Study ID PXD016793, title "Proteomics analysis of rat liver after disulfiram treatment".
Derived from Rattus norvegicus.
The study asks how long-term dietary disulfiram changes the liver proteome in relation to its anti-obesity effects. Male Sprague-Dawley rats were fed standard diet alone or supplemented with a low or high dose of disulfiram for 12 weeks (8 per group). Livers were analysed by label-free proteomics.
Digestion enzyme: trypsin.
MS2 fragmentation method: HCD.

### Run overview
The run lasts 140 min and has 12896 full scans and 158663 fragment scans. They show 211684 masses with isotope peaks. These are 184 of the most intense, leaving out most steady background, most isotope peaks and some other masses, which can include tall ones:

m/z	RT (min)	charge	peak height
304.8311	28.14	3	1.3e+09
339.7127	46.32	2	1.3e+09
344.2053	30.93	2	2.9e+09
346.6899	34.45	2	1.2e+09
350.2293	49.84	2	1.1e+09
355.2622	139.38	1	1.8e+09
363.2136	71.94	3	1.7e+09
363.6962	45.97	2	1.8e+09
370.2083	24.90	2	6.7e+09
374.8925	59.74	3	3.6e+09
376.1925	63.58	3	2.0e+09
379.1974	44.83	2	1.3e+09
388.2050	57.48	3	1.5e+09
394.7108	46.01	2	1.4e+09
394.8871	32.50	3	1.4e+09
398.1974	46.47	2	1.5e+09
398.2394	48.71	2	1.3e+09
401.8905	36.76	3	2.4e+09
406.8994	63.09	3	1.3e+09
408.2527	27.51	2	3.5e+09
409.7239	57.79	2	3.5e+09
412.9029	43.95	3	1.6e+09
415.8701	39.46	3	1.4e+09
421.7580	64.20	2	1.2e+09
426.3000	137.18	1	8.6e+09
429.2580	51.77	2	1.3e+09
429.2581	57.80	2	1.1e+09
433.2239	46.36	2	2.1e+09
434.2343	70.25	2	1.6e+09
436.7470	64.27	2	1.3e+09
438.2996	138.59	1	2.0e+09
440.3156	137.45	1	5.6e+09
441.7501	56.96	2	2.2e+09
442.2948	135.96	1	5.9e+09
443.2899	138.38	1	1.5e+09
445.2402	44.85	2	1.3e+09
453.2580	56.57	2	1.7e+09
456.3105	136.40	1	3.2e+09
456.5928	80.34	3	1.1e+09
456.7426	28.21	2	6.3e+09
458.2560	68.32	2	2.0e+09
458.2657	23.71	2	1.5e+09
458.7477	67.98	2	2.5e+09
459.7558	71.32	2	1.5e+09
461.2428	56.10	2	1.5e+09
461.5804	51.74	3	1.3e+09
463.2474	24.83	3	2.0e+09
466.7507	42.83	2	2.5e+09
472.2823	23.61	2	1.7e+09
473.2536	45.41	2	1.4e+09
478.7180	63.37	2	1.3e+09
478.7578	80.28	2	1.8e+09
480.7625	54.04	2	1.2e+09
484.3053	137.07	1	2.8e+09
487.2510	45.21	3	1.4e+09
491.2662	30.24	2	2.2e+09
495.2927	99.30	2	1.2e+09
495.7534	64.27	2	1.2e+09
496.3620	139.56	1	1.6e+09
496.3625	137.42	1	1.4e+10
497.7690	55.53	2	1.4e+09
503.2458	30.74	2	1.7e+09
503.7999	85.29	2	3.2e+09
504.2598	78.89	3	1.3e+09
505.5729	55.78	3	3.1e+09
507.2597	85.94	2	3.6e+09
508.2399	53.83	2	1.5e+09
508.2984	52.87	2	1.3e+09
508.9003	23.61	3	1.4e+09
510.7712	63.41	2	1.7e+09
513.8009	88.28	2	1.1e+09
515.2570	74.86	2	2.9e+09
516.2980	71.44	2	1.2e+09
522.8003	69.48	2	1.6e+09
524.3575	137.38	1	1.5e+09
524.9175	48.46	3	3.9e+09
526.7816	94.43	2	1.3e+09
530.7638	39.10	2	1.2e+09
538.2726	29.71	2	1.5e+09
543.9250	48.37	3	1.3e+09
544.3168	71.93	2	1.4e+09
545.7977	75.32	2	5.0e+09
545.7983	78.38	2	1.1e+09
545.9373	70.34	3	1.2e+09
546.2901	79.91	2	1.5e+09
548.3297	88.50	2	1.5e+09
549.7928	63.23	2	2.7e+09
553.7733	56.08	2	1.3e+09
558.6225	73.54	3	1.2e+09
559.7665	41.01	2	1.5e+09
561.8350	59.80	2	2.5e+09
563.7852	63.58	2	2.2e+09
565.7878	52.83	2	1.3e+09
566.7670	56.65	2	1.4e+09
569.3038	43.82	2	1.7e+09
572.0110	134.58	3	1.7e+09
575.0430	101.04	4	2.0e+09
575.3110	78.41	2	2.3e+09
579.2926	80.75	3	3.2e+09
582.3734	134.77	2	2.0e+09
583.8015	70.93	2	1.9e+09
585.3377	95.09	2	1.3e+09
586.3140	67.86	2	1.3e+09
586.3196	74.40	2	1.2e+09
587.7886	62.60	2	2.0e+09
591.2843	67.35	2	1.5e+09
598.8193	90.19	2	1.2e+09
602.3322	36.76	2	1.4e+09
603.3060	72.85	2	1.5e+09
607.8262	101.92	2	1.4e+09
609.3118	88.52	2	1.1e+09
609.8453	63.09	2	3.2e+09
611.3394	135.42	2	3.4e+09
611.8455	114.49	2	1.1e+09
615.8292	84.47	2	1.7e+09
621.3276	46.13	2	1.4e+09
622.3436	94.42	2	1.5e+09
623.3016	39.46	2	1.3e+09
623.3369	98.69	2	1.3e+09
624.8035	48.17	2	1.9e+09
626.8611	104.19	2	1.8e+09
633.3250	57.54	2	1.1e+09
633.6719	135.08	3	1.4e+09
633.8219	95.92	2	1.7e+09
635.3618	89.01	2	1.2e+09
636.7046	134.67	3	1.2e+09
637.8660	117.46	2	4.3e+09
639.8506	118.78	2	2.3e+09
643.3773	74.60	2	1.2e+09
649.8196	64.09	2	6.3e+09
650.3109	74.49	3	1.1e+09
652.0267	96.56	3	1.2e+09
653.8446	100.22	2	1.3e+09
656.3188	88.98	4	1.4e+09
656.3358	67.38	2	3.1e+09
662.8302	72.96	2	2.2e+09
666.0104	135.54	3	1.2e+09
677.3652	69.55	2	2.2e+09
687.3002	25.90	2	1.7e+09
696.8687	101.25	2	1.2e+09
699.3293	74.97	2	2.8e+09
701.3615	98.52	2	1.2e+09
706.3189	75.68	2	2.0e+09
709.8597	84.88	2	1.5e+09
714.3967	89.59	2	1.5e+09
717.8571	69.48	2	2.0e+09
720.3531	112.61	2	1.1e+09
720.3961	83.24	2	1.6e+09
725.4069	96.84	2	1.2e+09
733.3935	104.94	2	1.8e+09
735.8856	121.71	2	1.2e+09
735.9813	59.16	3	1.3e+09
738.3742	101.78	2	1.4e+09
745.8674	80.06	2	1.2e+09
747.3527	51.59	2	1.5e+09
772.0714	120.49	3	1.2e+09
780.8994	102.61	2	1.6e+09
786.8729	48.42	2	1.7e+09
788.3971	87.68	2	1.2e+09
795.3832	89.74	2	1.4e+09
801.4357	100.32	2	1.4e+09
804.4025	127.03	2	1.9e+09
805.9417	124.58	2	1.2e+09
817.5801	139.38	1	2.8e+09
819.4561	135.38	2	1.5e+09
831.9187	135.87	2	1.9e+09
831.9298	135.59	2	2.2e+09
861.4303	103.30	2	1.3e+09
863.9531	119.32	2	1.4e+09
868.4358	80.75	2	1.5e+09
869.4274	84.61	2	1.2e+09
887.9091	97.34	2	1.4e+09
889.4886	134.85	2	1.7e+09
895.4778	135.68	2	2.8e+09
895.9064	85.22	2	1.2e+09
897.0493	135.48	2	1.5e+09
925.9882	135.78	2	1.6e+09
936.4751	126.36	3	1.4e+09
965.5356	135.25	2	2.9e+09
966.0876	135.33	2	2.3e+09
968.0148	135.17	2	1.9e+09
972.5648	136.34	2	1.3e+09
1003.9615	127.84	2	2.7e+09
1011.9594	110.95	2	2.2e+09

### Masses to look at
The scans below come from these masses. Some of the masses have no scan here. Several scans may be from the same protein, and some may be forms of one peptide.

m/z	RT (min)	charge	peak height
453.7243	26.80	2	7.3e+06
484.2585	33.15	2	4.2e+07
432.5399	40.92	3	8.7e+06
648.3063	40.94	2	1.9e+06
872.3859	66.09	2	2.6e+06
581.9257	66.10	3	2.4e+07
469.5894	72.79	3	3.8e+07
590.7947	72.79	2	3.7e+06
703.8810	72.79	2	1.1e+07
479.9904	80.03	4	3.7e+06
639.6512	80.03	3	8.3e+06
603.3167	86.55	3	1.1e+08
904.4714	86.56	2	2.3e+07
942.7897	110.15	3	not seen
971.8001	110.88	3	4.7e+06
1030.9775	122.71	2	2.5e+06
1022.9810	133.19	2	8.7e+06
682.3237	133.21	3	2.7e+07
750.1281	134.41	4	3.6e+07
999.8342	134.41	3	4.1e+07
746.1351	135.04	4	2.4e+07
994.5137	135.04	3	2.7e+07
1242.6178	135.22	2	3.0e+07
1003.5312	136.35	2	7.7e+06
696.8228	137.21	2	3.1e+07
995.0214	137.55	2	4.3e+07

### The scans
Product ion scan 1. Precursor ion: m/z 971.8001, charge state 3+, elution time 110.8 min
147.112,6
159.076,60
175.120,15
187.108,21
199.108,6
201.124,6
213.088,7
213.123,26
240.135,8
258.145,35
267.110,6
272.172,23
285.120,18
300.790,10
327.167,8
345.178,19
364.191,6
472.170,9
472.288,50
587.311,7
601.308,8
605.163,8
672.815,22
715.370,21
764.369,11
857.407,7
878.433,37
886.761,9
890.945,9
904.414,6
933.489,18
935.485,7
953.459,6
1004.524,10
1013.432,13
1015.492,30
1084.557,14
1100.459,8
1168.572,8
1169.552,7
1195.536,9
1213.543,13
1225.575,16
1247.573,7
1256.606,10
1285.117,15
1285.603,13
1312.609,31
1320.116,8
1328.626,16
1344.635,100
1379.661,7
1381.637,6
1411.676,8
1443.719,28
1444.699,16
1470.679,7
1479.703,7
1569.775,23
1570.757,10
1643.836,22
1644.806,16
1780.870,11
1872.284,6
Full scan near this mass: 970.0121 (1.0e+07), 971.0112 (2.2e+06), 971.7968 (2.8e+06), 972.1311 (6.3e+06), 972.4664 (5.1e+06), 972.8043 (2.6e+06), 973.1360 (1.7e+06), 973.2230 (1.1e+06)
Fragment assignments:
159.076	b2
175.120	y1
187.108	int(VS)
199.108	int(PT)
201.124	int(SI)
213.088	int(PD)
240.135	b3-18
258.145	b3
272.172	y2
327.167	b4-18
345.178	b4
472.288	y4
587.311	y5
672.815	y11^2
715.370	y6
878.433	y7
890.945	y15^2
1015.492	y8
1247.573	y10
1256.606	y21^2
1285.117	y22^2
1312.609	b24-18^2
1320.116	y23-17^2
1328.626	y23^2
1344.635	y11
1443.719	y12
1470.679	b14
1569.775	b15
1643.836	y14
1780.870	y15
ID: SAVSGPDDYLQHSIVPTMHYQDSLPR
Reliability: 99%
Source protein: Carnitine O-palmitoyltransferase 2, mitochondrial (Cpt2, P18886)

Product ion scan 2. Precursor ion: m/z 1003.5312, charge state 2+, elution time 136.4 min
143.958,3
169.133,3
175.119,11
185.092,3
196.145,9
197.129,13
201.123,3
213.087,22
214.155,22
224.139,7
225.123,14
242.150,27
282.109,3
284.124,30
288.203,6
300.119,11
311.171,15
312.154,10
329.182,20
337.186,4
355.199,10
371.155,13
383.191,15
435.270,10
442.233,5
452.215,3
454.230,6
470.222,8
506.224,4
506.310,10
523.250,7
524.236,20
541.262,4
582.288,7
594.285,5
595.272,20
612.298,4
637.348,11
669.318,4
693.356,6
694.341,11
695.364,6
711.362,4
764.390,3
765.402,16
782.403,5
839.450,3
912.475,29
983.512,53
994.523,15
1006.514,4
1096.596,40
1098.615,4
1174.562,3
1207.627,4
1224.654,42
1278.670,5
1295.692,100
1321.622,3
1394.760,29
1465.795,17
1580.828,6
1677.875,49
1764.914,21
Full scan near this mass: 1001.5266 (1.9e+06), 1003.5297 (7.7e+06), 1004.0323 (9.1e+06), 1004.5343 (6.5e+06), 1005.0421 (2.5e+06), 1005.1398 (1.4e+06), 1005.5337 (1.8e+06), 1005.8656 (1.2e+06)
Fragment assignments:
175.119	y1
185.092	int(SP)
201.123	int(LS)
213.087	int(PD)
214.155	a2
224.139	b2-18
225.123	b2-17
242.150	b2
282.109	int(SPD-18)
284.124	int(PDA)
288.203	y2
300.119	int(SPD)
311.171	b3-18
312.154	b3-17
329.182	b3
371.155	int(SPDA)
383.191	int(PDAV)
435.270	y3
454.230	int(PDAVA)
506.310	y4
523.250	b5-18
524.236	b5-17
541.262	b5
582.288	int(PDAVAQ)
594.285	b6-18
595.272	b6-17
612.298	b6
637.348	y5
693.356	b7-18
694.341	b7-17
711.362	b7
764.390	b8-18
765.402	y6
782.403	b8
839.450	y15^2
912.475	y7
983.512	y8
994.523	precursor-18^2
1006.514	b10-17
1096.596	y9
1207.627	y10-17
1224.654	y10
1278.670	y11-17
1295.692	y11
1394.760	y12
1465.795	y13
1580.828	y14
1677.875	y15
1764.914	y16
ID: QLSPDAVAQLAFQMAFLR
Reliability: 99%
Source protein: Carnitine O-palmitoyltransferase 2, mitochondrial (Cpt2, P18886)

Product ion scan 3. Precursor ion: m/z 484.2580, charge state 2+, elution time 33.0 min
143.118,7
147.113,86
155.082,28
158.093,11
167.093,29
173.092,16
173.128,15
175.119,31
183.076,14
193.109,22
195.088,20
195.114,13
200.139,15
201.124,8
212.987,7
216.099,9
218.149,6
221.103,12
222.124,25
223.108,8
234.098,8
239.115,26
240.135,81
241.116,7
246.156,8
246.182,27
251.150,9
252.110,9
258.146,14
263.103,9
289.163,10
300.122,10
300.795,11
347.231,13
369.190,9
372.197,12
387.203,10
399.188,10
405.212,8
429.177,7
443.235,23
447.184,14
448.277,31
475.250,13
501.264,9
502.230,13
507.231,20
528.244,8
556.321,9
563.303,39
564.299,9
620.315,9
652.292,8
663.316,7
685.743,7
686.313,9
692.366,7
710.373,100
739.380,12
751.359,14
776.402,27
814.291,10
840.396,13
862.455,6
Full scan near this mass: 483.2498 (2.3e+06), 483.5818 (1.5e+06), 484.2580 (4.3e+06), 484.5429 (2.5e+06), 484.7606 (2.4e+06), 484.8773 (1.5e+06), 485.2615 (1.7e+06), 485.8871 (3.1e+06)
Fragment assignments:
147.113	y1
173.128	int(TV-28)
201.124	int(TV)
240.135	b2-18
241.116	b2-17
246.182	y2
252.110	b4-17^2
258.146	b2
263.103	int(FD)
347.231	y3
387.203	b3-18
405.212	b3
448.277	y4
475.250	precursor-18^2
502.230	b4-18
563.303	y5
692.366	y6-18
710.373	y6
ID: EKFDTTVK
Reliability: 99%
Source protein: Carnitine O-palmitoyltransferase 2, mitochondrial (Cpt2, P18886)

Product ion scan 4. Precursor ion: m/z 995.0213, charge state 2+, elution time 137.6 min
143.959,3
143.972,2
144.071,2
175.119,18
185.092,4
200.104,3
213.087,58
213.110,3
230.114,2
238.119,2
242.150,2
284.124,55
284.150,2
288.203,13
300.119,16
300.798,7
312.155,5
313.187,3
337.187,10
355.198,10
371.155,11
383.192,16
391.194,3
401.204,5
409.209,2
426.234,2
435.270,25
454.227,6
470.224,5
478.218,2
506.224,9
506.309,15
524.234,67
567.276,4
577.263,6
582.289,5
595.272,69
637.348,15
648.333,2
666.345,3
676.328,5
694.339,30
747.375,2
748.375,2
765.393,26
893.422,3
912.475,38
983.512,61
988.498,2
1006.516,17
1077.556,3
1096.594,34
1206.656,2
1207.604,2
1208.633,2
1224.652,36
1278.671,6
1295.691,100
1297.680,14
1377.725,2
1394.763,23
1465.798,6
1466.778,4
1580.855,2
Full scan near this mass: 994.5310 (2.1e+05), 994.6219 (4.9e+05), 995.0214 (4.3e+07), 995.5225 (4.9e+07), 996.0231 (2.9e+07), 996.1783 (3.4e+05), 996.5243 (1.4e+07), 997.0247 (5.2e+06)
Against scan 2, the neutral mass is about 17.02 Da lighter. Shared peaks include scan 2's y5, y7, y8, y9, y10, y11, y12 and y13. Shifted by that mass: scan 2's b3 to 312.155, b5 to 524.234, b6 to 595.272, b7 to 694.339.
Fragment assignments:
175.119	y1
185.092	int(SP)
200.104	int(AQ)
213.087	int(PD)
242.150	int(QL)
284.124	int(PDA)
288.203	y2
300.119	int(SPD)
312.155	b3
313.187	int(AQL)
371.155	int(SPDA)
383.192	int(PDAV)
391.194	b4-18
409.209	b4
435.270	y3
454.227	int(PDAVA)
506.224	b5-18
506.309	y4
524.234	b5
567.276	a6
577.263	b6-18
582.289	int(PDAVAQ)
595.272	b6
637.348	y5
666.345	a7
676.328	b7-18
694.339	b7
748.375	y6-17
912.475	y7
983.512	y8
1006.516	b10
1077.556	b11
1096.594	y9
1207.604	b12-17
1224.652	y10
1278.671	y11-17
1295.691	y11
1377.725	y12-17
1394.763	y12
1465.798	y13
ID: [-17.0265]-QLSPDAVAQLAFQMAFLR
Reliability: 99%
Source protein: Carnitine O-palmitoyltransferase 2, mitochondrial (Cpt2, P18886)

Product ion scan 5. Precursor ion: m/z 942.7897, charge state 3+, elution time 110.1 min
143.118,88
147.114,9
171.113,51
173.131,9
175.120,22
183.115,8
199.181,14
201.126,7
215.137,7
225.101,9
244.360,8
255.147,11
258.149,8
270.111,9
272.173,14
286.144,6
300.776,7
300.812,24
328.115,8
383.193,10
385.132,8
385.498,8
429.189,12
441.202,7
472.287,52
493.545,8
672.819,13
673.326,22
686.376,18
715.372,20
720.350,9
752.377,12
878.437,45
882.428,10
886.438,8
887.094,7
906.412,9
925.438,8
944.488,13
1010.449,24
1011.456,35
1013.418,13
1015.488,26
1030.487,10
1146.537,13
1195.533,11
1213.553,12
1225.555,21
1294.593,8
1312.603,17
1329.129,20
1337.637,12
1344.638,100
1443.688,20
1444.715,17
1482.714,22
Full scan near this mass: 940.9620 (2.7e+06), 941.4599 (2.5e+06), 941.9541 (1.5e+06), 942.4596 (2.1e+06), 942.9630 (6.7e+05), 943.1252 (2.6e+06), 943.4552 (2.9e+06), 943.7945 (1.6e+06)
Relative to scan 1, the neutral mass is about 87.03 Da lighter. The peaks in common include that scan's y2, y4, y6, y7, y8, y11, y11^2 and y12. Shifted by that mass: that scan's b3 to 171.113 (b2 here), b4 to 258.149 (b3 here), b15 to 1482.714 (b14 here).
Fragment assignments:
143.118	a2
171.113	b2
175.120	y1
255.147	y2-17
258.149	b3
270.111	int(GPD)
272.173	y2
328.115	int(PDD)
429.189	int(HYQ)
472.287	y4
672.819	y11^2
715.372	y6
878.437	y7
882.428	y15-17^2
1015.488	y8
1146.537	y9
1344.638	y11
1443.688	y12
1482.714	b14
ID: AVSGPDDYLQHSIVPTMHYQDSLPR
Reliability: 90%
Source protein: Carnitine O-palmitoyltransferase 2, mitochondrial (Cpt2, P18886)

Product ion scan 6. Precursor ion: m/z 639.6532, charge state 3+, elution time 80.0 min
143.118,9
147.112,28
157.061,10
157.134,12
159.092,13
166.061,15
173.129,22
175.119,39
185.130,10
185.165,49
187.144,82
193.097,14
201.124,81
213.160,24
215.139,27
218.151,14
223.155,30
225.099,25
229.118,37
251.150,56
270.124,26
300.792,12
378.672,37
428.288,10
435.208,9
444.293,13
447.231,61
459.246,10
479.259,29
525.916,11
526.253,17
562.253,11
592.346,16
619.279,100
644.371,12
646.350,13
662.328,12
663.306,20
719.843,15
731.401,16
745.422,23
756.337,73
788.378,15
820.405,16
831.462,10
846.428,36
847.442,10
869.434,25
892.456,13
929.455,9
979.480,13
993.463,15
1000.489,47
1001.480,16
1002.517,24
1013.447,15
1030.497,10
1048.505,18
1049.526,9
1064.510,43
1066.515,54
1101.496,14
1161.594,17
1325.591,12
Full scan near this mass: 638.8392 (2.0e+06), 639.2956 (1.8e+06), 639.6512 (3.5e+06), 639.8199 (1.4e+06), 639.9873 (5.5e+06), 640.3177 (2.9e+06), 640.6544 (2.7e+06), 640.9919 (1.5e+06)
Fragment assignments:
175.119	y1
201.124	a2
223.155	int(IH-28)
225.099	int(SH)
229.118	b2
251.150	int(IH)
378.672	y7^2
435.208	y8^2
447.231	y4
459.246	b8^2
479.259	b4
525.916	y14^3
526.253	y14^3 M+1
562.253	y5
592.346	b5
619.279	y6
663.306	y12^2
719.843	y13^2
756.337	y7
788.378	y14^2
869.434	y8
892.456	y16-18^2
1030.497	b9-18
1048.505	b9
1101.496	y10
1161.594	b10
1325.591	y12
ID: DLIHLSHTMLHGDGTNR
Reliability: 99%
Source protein: Carnitine O-palmitoyltransferase 2, mitochondrial (Cpt2, P18886)

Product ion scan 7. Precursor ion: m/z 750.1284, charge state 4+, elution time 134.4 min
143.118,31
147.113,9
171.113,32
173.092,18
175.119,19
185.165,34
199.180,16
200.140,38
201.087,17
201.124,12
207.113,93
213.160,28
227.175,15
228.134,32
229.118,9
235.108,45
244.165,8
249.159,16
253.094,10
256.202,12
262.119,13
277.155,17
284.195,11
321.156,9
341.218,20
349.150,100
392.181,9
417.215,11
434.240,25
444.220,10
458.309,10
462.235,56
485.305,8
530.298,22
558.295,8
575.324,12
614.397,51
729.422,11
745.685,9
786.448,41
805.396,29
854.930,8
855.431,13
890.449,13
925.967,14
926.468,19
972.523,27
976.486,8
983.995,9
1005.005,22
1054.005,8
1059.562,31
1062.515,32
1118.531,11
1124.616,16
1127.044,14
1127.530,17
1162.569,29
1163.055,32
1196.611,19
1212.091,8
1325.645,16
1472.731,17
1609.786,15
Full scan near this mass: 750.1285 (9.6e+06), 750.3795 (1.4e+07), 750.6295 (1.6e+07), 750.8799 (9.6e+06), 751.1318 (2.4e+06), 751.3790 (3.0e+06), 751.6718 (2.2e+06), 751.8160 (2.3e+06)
Fragment assignments:
143.118	int(VA-28)
171.113	int(VA)
173.092	int(TA)
175.119	y1
185.165	int(IV-28)
199.180	int(LI-28)
200.140	int(NL-28)
201.087	int(AE)
207.113	a2
213.160	int(IV)
227.175	int(LI)
228.134	int(NL)
235.108	b2
262.119	int(FN)
284.195	int(IVA)
321.156	a3
341.218	int(NLI)
349.150	b3
434.240	a4
444.220	b4-18
458.309	y4
462.235	b4
558.295	b5-17
575.324	b5
614.397	y6
729.422	y7
786.448	y8
805.396	y14^2
854.930	y15^2
855.431	y15^2 M+1
890.449	y16^2
925.967	y17^2
926.468	y17^2 M+1
972.523	y9
976.486	y18^2
1005.005	y19^2
1054.005	y20-17^2
1059.562	y10
1062.515	y20^2
1118.531	y21-17^2
1127.044	y21^2
1196.611	y11
1212.091	y23^2
1325.645	y12
1472.731	y13
1609.786	y14
ID: SFNLIVAEDGTAAVHFEHSWGDGVAVLR
Reliability: 99%
Source protein: Carnitine O-palmitoyltransferase 2, mitochondrial (Cpt2, P18886)

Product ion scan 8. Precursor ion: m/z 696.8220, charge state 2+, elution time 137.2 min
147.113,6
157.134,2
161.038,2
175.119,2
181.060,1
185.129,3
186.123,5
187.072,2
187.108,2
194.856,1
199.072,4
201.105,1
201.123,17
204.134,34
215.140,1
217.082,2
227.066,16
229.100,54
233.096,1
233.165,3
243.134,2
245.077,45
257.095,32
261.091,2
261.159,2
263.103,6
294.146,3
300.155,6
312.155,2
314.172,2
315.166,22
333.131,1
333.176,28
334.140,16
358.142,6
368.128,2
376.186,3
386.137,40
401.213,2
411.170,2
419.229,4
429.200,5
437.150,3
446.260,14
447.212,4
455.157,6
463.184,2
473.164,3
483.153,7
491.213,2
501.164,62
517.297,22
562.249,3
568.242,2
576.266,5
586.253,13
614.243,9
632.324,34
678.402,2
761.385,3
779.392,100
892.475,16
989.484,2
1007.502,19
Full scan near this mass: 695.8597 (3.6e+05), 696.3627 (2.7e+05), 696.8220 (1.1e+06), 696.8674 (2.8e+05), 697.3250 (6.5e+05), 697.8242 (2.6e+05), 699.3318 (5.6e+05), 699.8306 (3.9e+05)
Fragment assignments:
147.113	y1
157.134	int(AL-28)
185.129	int(AL)
186.123	y2-18
187.072	int(DA)
187.108	y2-17
204.134	y2
215.140	int(LE-28)
217.082	int(ED-28)
227.066	int(ED-18)
229.100	a2
233.165	int(IF-28)
243.134	int(LE)
245.077	int(ED)
257.095	b2
261.159	int(IF)
263.103	int(FD)
300.155	int(DAL)
314.172	int(ALE)
315.166	y3-18
333.176	y3
334.140	int(FDA)
358.142	a3
368.128	b3-18
376.186	int(DIF)
386.137	b3
429.200	int(DALE)
446.260	y4
483.153	b4-18
491.213	int(DIFD)
501.164	b4
517.297	y5
586.253	a5
614.243	b5
632.324	y6
761.385	y7-18
779.392	y7
892.475	y8
989.484	y9-18
1007.502	y9
ID: C[+39.9949]LEDIFDALEGK
Reliability: 75%
Source protein: Carnitine O-palmitoyltransferase 2, mitochondrial (Cpt2, P18886), if the peptide is right

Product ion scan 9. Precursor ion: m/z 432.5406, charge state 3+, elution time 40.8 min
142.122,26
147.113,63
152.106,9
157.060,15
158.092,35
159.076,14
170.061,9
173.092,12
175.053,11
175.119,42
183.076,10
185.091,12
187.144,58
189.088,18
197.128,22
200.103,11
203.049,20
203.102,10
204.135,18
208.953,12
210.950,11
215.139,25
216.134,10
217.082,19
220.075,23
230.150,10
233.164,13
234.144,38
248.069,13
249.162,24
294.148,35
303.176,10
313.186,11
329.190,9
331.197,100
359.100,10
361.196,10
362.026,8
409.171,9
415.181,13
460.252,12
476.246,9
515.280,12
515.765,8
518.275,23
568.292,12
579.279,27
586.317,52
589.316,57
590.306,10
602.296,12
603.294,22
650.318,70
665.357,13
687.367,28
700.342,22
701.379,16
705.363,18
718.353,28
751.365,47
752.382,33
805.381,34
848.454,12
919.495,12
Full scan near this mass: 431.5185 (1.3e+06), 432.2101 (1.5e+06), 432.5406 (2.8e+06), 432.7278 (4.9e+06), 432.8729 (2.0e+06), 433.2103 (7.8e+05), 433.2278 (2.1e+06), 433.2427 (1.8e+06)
Fragment assignments:
147.113	y1
216.134	y2-18
220.075	a2
234.144	y2
248.069	b2
313.186	y3-18
331.197	y3
359.100	b3-18
460.252	y8^2
515.765	y9-18^2
518.275	int(FVRD)
568.292	y10^2
848.454	y7
919.495	y8
ID: C[+57.0215]SEAFVRDPSK
Reliability: 99%
Source protein: Carnitine O-palmitoyltransferase 2, mitochondrial (Cpt2, P18886)

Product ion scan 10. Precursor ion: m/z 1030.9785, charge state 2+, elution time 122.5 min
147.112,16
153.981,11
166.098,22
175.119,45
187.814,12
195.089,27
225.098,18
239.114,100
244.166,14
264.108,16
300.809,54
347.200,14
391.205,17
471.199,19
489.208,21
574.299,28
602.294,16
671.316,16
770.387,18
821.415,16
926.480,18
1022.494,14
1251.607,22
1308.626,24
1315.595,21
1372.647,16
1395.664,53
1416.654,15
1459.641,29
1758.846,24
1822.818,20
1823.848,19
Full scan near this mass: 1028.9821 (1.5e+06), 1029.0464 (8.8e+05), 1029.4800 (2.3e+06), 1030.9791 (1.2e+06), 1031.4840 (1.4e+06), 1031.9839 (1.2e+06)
Fragment assignments:
175.119	y1
239.114	b2
347.200	y3
471.199	b4-18
489.208	b4
574.299	a5
602.294	b5
671.316	b6-18
770.387	y6
821.415	y7-64
1251.607	y10-64
1315.595	y10
1372.647	y11
1395.664	y12-64
1459.641	y12
1758.846	y15-64
1822.818	y15
ID: HTSYISGPWFDM[+15.9949]YLTAR
Reliability: 99%
Source protein: Carnitine O-palmitoyltransferase 2, mitochondrial (Cpt2, P18886)

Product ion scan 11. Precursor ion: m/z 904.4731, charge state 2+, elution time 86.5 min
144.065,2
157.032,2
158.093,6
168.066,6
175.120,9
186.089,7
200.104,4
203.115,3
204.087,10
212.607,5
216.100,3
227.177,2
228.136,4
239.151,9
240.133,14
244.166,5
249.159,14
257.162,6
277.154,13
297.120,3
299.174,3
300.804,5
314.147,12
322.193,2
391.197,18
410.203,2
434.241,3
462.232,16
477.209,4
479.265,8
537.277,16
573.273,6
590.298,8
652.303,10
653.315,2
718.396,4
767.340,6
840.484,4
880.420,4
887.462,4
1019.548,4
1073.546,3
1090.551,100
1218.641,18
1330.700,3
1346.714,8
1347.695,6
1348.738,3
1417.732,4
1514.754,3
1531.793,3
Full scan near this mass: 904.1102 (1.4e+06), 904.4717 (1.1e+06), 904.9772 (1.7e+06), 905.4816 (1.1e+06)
Fragment assignments:
158.093	y1-17
175.120	y1
186.089	int(NA)
200.104	int(AQ)
216.100	int(SQ)
227.177	int(LL)
228.136	int(LN)
249.159	a2
257.162	int(QK)
277.154	b2
299.174	int(LNA)
314.147	int(NAQ)
322.193	y2
391.197	b3
434.241	a4
462.232	b4
537.277	y4
573.273	b5-17
590.298	b5
652.303	y5
718.396	b6
767.340	y6
880.420	y7
1073.546	y9-17
1090.551	y9
1218.641	y10
1346.714	y11
1417.732	y12
1514.754	y13-17
1531.793	y13
ID: YLNAQKPLLDDSQFR
Reliability: 99%
Source protein: Carnitine O-palmitoyltransferase 2, mitochondrial (Cpt2, P18886)

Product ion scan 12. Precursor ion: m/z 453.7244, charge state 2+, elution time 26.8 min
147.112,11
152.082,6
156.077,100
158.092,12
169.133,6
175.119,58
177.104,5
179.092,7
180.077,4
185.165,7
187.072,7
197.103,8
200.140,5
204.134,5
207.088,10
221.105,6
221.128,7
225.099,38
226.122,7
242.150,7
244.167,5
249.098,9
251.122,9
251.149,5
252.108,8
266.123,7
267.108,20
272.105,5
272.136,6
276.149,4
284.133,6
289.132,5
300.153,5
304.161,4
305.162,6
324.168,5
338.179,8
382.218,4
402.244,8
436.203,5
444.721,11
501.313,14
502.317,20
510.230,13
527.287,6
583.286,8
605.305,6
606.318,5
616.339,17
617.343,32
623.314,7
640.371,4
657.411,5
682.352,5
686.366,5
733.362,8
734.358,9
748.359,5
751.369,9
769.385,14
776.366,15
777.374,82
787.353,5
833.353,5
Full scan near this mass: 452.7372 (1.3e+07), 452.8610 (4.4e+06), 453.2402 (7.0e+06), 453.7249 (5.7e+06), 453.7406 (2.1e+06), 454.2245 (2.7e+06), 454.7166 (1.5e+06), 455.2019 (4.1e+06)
Fragment assignments:
156.077	y1
197.103	a2
207.088	b2-18
225.099	b2
266.123	y2-18
267.108	y2-17
284.133	y2
300.153	int(GEL)
324.168	b3
444.721	precursor-18^2
510.230	b5
583.286	y5
605.305	b6-18
623.314	b6
682.352	y6
733.362	b7-18
734.358	b7-17
751.369	b7
769.385	y7
ID: HSVGELQH
Reliability: 99%
Source protein: Carnitine O-palmitoyltransferase 2, mitochondrial (Cpt2, P18886)

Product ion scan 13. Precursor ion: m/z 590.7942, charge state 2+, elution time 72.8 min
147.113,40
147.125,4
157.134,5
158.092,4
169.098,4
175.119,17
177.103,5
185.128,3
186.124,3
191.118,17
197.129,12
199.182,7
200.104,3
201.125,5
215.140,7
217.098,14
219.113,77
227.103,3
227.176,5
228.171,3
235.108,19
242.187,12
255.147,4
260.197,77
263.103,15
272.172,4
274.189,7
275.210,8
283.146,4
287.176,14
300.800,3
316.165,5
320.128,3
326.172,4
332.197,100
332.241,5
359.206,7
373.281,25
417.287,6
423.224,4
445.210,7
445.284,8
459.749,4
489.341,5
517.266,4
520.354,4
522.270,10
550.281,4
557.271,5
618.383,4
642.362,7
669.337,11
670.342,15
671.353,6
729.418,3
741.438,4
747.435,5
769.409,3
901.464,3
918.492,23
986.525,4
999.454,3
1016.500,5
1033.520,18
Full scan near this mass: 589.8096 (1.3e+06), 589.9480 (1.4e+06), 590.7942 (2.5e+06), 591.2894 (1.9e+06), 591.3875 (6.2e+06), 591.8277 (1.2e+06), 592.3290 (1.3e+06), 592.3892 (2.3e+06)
Fragment assignments:
147.113	y1
235.108	a2
263.103	b2
275.210	y2
320.128	b3
459.749	y8^2
489.341	y4
517.266	y9^2
618.383	y5
729.418	y6-18
747.435	y6
901.464	y8-17
918.492	y8
1016.500	y9-17
1033.520	y9
ID: FDGNEETLKK
Reliability: 99%
Source protein: Carnitine O-palmitoyltransferase 2, mitochondrial (Cpt2, P18886)

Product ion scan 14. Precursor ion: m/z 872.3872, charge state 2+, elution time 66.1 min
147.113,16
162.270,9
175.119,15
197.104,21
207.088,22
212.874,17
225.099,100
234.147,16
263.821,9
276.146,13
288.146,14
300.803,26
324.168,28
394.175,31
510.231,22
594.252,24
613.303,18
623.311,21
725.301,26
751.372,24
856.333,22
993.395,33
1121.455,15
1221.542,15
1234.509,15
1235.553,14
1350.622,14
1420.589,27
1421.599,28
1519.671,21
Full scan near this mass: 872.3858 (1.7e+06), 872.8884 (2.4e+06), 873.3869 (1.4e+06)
Compared with scan 12, the neutral mass is about 837.33 Da heavier. The peaks in common include scan 12's b2, b3, b5, b6 and b7. Moved by the same mass: that scan's y1 to 993.395 (y8 here), y2 to 1121.455 (y9 here), y5 to 1420.589 (y12 here), y6 to 1519.671 (y13 here).
Fragment assignments:
147.113	y1
197.104	a2
207.088	b2-18
225.099	b2
234.147	y2
324.168	b3
394.175	y3
510.231	b5
594.252	y5
623.311	b6
725.301	y6
751.372	b7
856.333	y7
993.395	y8
1121.455	y9
1221.542	b11
1420.589	y12
1421.599	y12 M+1
1519.671	y13
ID: HSVGELQHMMAEC[+57.0215]SK
Reliability: 98%
Source protein: Carnitine O-palmitoyltransferase 2, mitochondrial (Cpt2, P18886)

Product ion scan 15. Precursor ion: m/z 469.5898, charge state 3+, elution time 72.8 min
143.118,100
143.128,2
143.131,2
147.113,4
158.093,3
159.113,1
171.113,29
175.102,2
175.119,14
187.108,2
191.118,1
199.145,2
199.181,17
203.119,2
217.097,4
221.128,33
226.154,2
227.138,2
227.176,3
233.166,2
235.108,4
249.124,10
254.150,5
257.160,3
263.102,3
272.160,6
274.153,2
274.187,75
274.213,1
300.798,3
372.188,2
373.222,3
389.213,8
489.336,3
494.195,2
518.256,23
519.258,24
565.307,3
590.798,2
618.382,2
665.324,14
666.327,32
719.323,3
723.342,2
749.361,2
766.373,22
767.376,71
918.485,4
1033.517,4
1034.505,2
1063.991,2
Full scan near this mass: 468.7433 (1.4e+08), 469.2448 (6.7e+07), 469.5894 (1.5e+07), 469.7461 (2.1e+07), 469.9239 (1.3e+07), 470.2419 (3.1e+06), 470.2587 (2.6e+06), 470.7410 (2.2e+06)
Relative to scan 13, the neutral mass is about 226.17 Da heavier. The two peak together, so the shorter may have broken off the longer in the ion source. Recurring here: scan 13's y1, y4, y5, y8 and y9.
Fragment assignments:
147.113	y1
199.181	a2
227.176	b2
489.336	y4
590.798	y10^2
618.382	y5
918.485	y8
1033.517	y9
ID: LIFDGNEETLKK
Reliability: 90%
Source protein: Carnitine O-palmitoyltransferase 2, mitochondrial (Cpt2, P18886)
Further peaks fit a co-eluting peptide: GITFEDVR (2+, m/z 468.74): b2 171.113, y1 175.119, b3 272.160, y2 274.187, y3 389.213, y4 518.256, y5 665.324, y6 766.373

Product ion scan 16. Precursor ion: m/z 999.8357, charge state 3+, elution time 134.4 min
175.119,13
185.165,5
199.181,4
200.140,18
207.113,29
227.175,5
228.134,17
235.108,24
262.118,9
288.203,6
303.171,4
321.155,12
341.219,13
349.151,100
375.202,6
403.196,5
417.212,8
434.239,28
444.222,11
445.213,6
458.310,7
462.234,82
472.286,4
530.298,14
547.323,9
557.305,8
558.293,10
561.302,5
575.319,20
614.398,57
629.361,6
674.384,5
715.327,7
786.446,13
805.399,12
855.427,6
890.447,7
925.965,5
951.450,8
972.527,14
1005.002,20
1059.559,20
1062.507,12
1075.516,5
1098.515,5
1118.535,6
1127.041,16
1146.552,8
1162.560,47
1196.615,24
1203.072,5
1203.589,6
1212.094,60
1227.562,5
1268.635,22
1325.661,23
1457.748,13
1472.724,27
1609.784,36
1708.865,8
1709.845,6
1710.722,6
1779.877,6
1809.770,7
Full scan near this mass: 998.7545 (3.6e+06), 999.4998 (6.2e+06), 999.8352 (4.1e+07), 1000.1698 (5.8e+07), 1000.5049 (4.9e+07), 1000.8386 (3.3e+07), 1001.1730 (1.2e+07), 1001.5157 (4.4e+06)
The same neutral mass as scan 7, at another charge and at about the same time. The peaks in common include that scan's y14, y14^2, y16^2, y17^2, y19^2, y20^2, y21^2 and y23^2.
Fragment assignments:
175.119	y1
199.181	int(LI-28)
200.140	int(NL-28)
207.113	a2
227.175	int(LI)
228.134	int(NL)
235.108	b2
262.118	int(FN)
288.203	y2
321.155	a3
341.219	int(NLI)
349.151	b3
375.202	int(FNL)
434.239	a4
444.222	b4-18
445.213	b4-17
458.310	y4
462.234	b4
547.323	a5
557.305	b5-18
558.293	b5-17
575.319	b5
614.398	y6
674.384	b6
786.446	y8
805.399	y14^2
890.447	y16^2
925.965	y17^2
972.527	y9
1005.002	y19^2
1059.559	y10
1062.507	y20^2
1118.535	y21-17^2
1127.041	y21^2
1162.560	y22^2
1196.615	y11
1203.072	y23-18^2
1203.589	y23-17^2
1212.094	y23^2
1268.635	y24^2
1325.661	y12
1472.724	y13
1609.784	y14
1708.865	y15
1779.877	y16
ID: SFNLIVAEDGTAAVHFEHSWGDGVAVLR
Reliability: 99%
Source protein: Carnitine O-palmitoyltransferase 2, mitochondrial (Cpt2, P18886)

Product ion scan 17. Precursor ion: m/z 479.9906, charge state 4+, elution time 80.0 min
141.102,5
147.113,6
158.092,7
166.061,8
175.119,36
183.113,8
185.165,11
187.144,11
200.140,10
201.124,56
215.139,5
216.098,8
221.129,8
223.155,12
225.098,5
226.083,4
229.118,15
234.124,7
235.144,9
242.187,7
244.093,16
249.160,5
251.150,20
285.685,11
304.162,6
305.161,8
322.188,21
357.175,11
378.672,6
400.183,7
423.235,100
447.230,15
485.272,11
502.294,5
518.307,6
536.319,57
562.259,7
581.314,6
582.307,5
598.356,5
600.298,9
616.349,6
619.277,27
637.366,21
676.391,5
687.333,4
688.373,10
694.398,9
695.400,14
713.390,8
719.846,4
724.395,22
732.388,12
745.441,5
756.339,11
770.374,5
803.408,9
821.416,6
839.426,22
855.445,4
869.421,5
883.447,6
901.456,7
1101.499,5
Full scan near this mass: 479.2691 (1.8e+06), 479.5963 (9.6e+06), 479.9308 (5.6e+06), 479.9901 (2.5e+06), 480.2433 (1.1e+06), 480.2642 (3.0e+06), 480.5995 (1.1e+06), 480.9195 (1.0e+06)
Same neutral mass as scan 6, at another charge and at about the same time. Recurring here: that scan's y4, y5, y6, y7, y7^2, y8, y10 and y13^2.
Fragment assignments:
158.092	y1-17
175.119	y1
201.124	a2
229.118	b2
378.672	y7^2
447.230	y4
562.259	y5
581.314	b10^2
619.277	y6
719.846	y13^2
756.339	y7
869.421	y8
901.456	y16^2
1101.499	y10
ID: DLIHLSHTMLHGDGTNR
Reliability: 99%
Source protein: Carnitine O-palmitoyltransferase 2, mitochondrial (Cpt2, P18886)
Further peaks fit a co-eluting peptide: IKNEIDSTLTFR (3+, m/z 479.60): b2 242.187, y2 322.188, y3 423.235, b4 485.272, y4 536.319, b5 598.356, y5 637.366, y6 724.395, y7 839.426

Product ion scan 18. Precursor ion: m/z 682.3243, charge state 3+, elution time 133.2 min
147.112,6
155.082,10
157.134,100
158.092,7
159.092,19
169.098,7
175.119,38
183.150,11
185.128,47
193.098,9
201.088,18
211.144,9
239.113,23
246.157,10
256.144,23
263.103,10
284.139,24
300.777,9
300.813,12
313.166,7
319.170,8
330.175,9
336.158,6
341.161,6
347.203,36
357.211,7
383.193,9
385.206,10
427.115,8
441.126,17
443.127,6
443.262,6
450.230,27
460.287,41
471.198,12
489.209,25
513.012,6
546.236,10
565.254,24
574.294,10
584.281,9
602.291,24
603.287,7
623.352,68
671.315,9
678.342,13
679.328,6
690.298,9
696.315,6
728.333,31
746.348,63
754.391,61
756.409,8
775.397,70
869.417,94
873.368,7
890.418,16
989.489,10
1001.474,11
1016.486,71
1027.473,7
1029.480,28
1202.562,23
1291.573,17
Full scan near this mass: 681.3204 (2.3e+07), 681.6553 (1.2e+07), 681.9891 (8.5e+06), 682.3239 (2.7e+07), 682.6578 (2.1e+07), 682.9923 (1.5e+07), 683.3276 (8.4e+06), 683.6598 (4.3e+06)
Compared with scan 10, the neutral mass is about 15.99 Da lighter. Recurring here: that scan's b2, b4, b5, y1 and y3. Shifted by that mass: that scan's y6 to 754.391.
Fragment assignments:
155.082	int(GP)
158.092	y1-17
159.092	imm W
175.119	y1
239.113	b2
246.157	y2
256.144	int(PW-28)
263.103	int(FD)
284.139	int(PW)
330.175	y3-17
336.158	b6-18^2
341.161	int(GPW)
347.203	y3
443.262	y4-17
460.287	y4
471.198	b4-18
489.209	b4
546.236	int(PWFD)
574.294	a5
584.281	b5-18
602.291	b5
623.352	y5
671.315	b6-18
728.333	b7-18
746.348	b7
754.391	y6
869.417	y7
1016.486	y8
1029.480	b9
1202.562	y9
1291.573	b11
ID: HTSYISGPWFDMYLTAR
Reliability: 99%
Source protein: Carnitine O-palmitoyltransferase 2, mitochondrial (Cpt2, P18886)

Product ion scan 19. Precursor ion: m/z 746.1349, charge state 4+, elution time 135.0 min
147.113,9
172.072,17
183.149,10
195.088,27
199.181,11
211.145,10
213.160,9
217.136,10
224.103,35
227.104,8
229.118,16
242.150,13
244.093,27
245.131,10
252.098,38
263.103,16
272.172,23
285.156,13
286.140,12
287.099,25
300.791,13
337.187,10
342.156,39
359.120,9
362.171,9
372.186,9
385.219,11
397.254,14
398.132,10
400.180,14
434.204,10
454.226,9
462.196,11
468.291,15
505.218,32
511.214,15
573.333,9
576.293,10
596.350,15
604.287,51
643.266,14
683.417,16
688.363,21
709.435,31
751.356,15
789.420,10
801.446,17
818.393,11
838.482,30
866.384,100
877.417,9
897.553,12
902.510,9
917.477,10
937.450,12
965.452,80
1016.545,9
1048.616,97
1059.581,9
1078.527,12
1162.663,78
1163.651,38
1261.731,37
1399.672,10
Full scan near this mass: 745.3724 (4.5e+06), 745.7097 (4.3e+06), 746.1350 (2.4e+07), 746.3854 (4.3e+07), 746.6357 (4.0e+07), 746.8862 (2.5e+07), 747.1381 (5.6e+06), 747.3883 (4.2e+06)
Fragment assignments:
147.113	y1
172.072	int(GN)
183.149	int(PL-28)
195.088	b2
211.145	int(PL)
213.160	int(VL)
229.118	int(LD)
242.150	int(IQ)
244.093	int(DQ)
263.103	int(FD)
285.156	int(GNI)
287.099	int(DGN)
342.156	b3
359.120	int(DQD)
362.171	int(VFD)
397.254	y3
400.180	int(DGNI)
454.226	int(NPLE)
468.291	y4
505.218	b4
576.293	a5
596.350	y5
604.287	b5
709.435	y6
751.356	b6
838.482	y7
866.384	b7
937.450	a8
965.452	b8
1048.616	y9
1078.527	b9
1162.663	y10
1261.731	y11
ID: GHFYVFDVLDQDGNIVNPLEIQAHLK
Reliability: 99%
Source protein: Carnitine O-palmitoyltransferase 2, mitochondrial (Cpt2, P18886)

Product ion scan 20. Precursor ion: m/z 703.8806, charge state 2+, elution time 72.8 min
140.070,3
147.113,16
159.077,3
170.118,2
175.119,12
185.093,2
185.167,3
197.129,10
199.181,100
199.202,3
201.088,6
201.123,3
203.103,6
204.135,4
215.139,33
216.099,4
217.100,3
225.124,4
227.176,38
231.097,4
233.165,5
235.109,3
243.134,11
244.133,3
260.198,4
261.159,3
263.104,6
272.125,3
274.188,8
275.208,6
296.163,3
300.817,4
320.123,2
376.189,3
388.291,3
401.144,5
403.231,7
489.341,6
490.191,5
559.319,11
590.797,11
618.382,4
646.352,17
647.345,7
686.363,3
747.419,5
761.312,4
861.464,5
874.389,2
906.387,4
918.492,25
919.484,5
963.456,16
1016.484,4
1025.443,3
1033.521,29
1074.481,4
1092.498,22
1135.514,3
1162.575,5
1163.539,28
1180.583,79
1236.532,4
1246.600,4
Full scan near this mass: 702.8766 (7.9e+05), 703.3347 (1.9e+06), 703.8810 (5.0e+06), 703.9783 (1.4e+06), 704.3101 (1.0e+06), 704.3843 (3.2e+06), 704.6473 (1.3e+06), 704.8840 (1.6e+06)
The same neutral mass as scan 15, in a different charge state and at about the same time. The peaks in common include that scan's b2, y1, y4, y5, y8, y9 and y10^2.
Fragment assignments:
147.113	y1
197.129	int(TL-18)
199.181	a2
203.103	int(ET-28)
215.139	int(TL)
227.176	b2
231.097	int(ET)
233.165	int(IF-28)
235.109	int(FD-28)
261.159	int(IF)
263.104	int(FD)
275.208	y2
320.123	int(FDG)
376.189	int(IFD)
388.291	y3
489.341	y4
590.797	y10^2
618.382	y5
647.345	y11^2
747.419	y6
861.464	y7
918.492	y8
1016.484	y9-17
1033.521	y9
1162.575	y10-18
1180.583	y10
ID: LIFDGNEETLKK
Reliability: 99%
Source protein: Carnitine O-palmitoyltransferase 2, mitochondrial (Cpt2, P18886)

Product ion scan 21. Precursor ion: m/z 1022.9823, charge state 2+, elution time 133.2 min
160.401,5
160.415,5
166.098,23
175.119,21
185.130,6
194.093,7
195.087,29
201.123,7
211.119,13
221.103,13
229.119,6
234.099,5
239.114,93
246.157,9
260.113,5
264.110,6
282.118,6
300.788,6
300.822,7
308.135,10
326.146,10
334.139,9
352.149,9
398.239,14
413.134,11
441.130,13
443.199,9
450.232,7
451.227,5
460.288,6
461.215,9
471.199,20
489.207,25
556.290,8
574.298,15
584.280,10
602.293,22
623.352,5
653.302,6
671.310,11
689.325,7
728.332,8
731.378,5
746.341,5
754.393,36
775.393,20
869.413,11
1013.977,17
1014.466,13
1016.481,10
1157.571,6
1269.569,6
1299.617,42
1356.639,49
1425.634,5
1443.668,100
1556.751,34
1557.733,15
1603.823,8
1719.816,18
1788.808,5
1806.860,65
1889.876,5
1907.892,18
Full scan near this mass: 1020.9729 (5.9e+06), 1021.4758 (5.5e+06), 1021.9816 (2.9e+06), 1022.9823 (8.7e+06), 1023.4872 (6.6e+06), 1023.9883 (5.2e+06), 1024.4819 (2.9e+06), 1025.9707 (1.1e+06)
Same neutral mass as scan 18, at another charge and at about the same time. The peaks in common include that scan's b7, y1, y2, y4, y5, y6, y7 and y8.
Fragment assignments:
175.119	y1
201.123	int(IS)
211.119	a2
221.103	b2-18
239.114	b2
246.157	y2
308.135	b3-18
326.146	b3
334.139	int(TSY-18)
352.149	int(TSY)
460.288	y4
461.215	a4
471.199	b4-18
489.207	b4
574.298	a5
584.280	b5-18
602.293	b5
623.352	y5
671.310	b6-18
689.325	b6
728.332	b7-18
746.341	b7
754.393	y6
869.413	y7
1013.977	precursor-18^2
1014.466	precursor-17^2
1016.481	y8
1299.617	y10
1356.639	y11
1443.668	y12
1556.751	y13
1719.816	y14
1806.860	y15
1889.876	y16-18
1907.892	y16
ID: HTSYISGPWFDMYLTAR
Reliability: 99%
Source protein: Carnitine O-palmitoyltransferase 2, mitochondrial (Cpt2, P18886)

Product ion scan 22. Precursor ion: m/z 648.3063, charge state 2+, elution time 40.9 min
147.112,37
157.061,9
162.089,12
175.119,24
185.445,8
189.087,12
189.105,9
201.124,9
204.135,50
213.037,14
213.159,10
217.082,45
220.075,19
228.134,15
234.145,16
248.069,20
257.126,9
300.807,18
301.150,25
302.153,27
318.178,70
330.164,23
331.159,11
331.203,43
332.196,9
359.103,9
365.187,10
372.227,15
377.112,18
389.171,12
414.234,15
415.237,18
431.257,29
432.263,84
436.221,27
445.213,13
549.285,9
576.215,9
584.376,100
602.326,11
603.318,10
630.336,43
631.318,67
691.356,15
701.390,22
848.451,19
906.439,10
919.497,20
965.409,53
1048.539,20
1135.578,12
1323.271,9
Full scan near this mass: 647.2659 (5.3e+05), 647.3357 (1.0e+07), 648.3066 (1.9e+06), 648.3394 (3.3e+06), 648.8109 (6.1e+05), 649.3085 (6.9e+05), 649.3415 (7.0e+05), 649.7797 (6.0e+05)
Same neutral mass as scan 9, at another charge and at about the same time. Shared peaks include scan 9's b2, y1, y2, y3, y7 and y8.
Fragment assignments:
147.112	y1
220.075	a2
234.145	y2
248.069	b2
318.178	int(AFV)
331.203	y3
359.103	b3-18
377.112	b3
602.326	y5
701.390	y6
848.451	y7
919.497	y8
965.409	b8
1048.539	y9
1135.578	y10
ID: C[+57.0215]SEAFVRDPSK
Reliability: 99%
Source protein: Carnitine O-palmitoyltransferase 2, mitochondrial (Cpt2, P18886)

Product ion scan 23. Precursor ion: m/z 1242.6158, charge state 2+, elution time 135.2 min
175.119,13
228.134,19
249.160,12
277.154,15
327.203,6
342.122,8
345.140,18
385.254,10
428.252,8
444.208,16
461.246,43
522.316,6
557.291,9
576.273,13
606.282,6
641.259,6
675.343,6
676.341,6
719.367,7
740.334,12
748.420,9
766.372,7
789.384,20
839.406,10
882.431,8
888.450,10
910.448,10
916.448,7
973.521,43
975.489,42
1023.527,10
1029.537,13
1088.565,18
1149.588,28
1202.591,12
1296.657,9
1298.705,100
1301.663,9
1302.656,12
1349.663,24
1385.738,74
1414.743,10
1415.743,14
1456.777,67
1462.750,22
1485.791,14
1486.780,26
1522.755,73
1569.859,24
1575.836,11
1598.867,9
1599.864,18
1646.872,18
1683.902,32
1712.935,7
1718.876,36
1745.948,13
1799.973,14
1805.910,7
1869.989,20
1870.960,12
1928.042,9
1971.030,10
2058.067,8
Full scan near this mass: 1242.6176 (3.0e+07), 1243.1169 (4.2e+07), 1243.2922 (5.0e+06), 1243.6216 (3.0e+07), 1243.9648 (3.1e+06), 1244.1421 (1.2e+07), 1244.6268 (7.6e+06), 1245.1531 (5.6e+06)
Fragment assignments:
175.119	y1
249.160	a2
277.154	b2
606.282	y5
719.367	y6
882.431	y7
1149.588	y10
1296.657	y11
1522.755	y13
1718.876	y15
1805.910	y16
ID: YILSDSSPVPEFPVAYLTSENR
Reliability: 90%
Source protein: Carnitine O-palmitoyltransferase 2, mitochondrial (Cpt2, P18886)

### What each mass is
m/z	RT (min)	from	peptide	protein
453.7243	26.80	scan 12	HSVGELQH	Cpt2
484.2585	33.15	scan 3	EKFDTTVK	Cpt2
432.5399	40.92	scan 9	C[+57.0215]SEAFVRDPSK	Cpt2
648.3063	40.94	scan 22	C[+57.0215]SEAFVRDPSK	Cpt2
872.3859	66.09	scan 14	HSVGELQHMMAEC[+57.0215]SK	Cpt2
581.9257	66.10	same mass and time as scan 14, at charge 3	HSVGELQHMMAEC[+57.0215]SK	Cpt2
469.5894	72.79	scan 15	LIFDGNEETLKK	Cpt2
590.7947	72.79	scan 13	FDGNEETLKK	Cpt2
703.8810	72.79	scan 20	LIFDGNEETLKK	Cpt2
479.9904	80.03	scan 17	DLIHLSHTMLHGDGTNR	Cpt2
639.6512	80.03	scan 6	DLIHLSHTMLHGDGTNR	Cpt2
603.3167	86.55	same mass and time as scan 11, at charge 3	YLNAQKPLLDDSQFR	Cpt2
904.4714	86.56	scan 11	YLNAQKPLLDDSQFR	Cpt2
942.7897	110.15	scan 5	AVSGPDDYLQHSIVPTMHYQDSLPR	Cpt2
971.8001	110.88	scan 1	SAVSGPDDYLQHSIVPTMHYQDSLPR	Cpt2
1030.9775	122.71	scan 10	HTSYISGPWFDM[+15.9949]YLTAR	Cpt2
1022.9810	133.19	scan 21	HTSYISGPWFDMYLTAR	Cpt2
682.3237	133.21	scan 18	HTSYISGPWFDMYLTAR	Cpt2
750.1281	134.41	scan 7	SFNLIVAEDGTAAVHFEHSWGDGVAVLR	Cpt2
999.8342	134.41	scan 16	SFNLIVAEDGTAAVHFEHSWGDGVAVLR	Cpt2
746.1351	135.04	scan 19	GHFYVFDVLDQDGNIVNPLEIQAHLK	Cpt2
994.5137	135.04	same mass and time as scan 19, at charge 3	GHFYVFDVLDQDGNIVNPLEIQAHLK	Cpt2
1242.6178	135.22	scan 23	YILSDSSPVPEFPVAYLTSENR	Cpt2
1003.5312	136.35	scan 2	QLSPDAVAQLAFQMAFLR	Cpt2
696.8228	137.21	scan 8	C[+39.9949]LEDIFDALEGK (uncertain)	Cpt2, if the peptide is right
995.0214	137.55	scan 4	[-17.0265]-QLSPDAVAQLAFQMAFLR	Cpt2

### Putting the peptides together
- Scans 1, 2, 3, 4, 5, 6, 7, 9, 10, 11, 12, 13, 14, 15, 16, 17, 18, 19, 20, 21, 22 and 23: 15 peptides of Carnitine O-palmitoyltransferase 2, mitochondrial (Cpt2, P18886). These scans cover residues 26-51, 64-78, 108-124, 249-296, 306-317, 334-350, 355-382, 432-439, 460-477 and 512-537 of its 658 residues. Scan 8 may belong here too.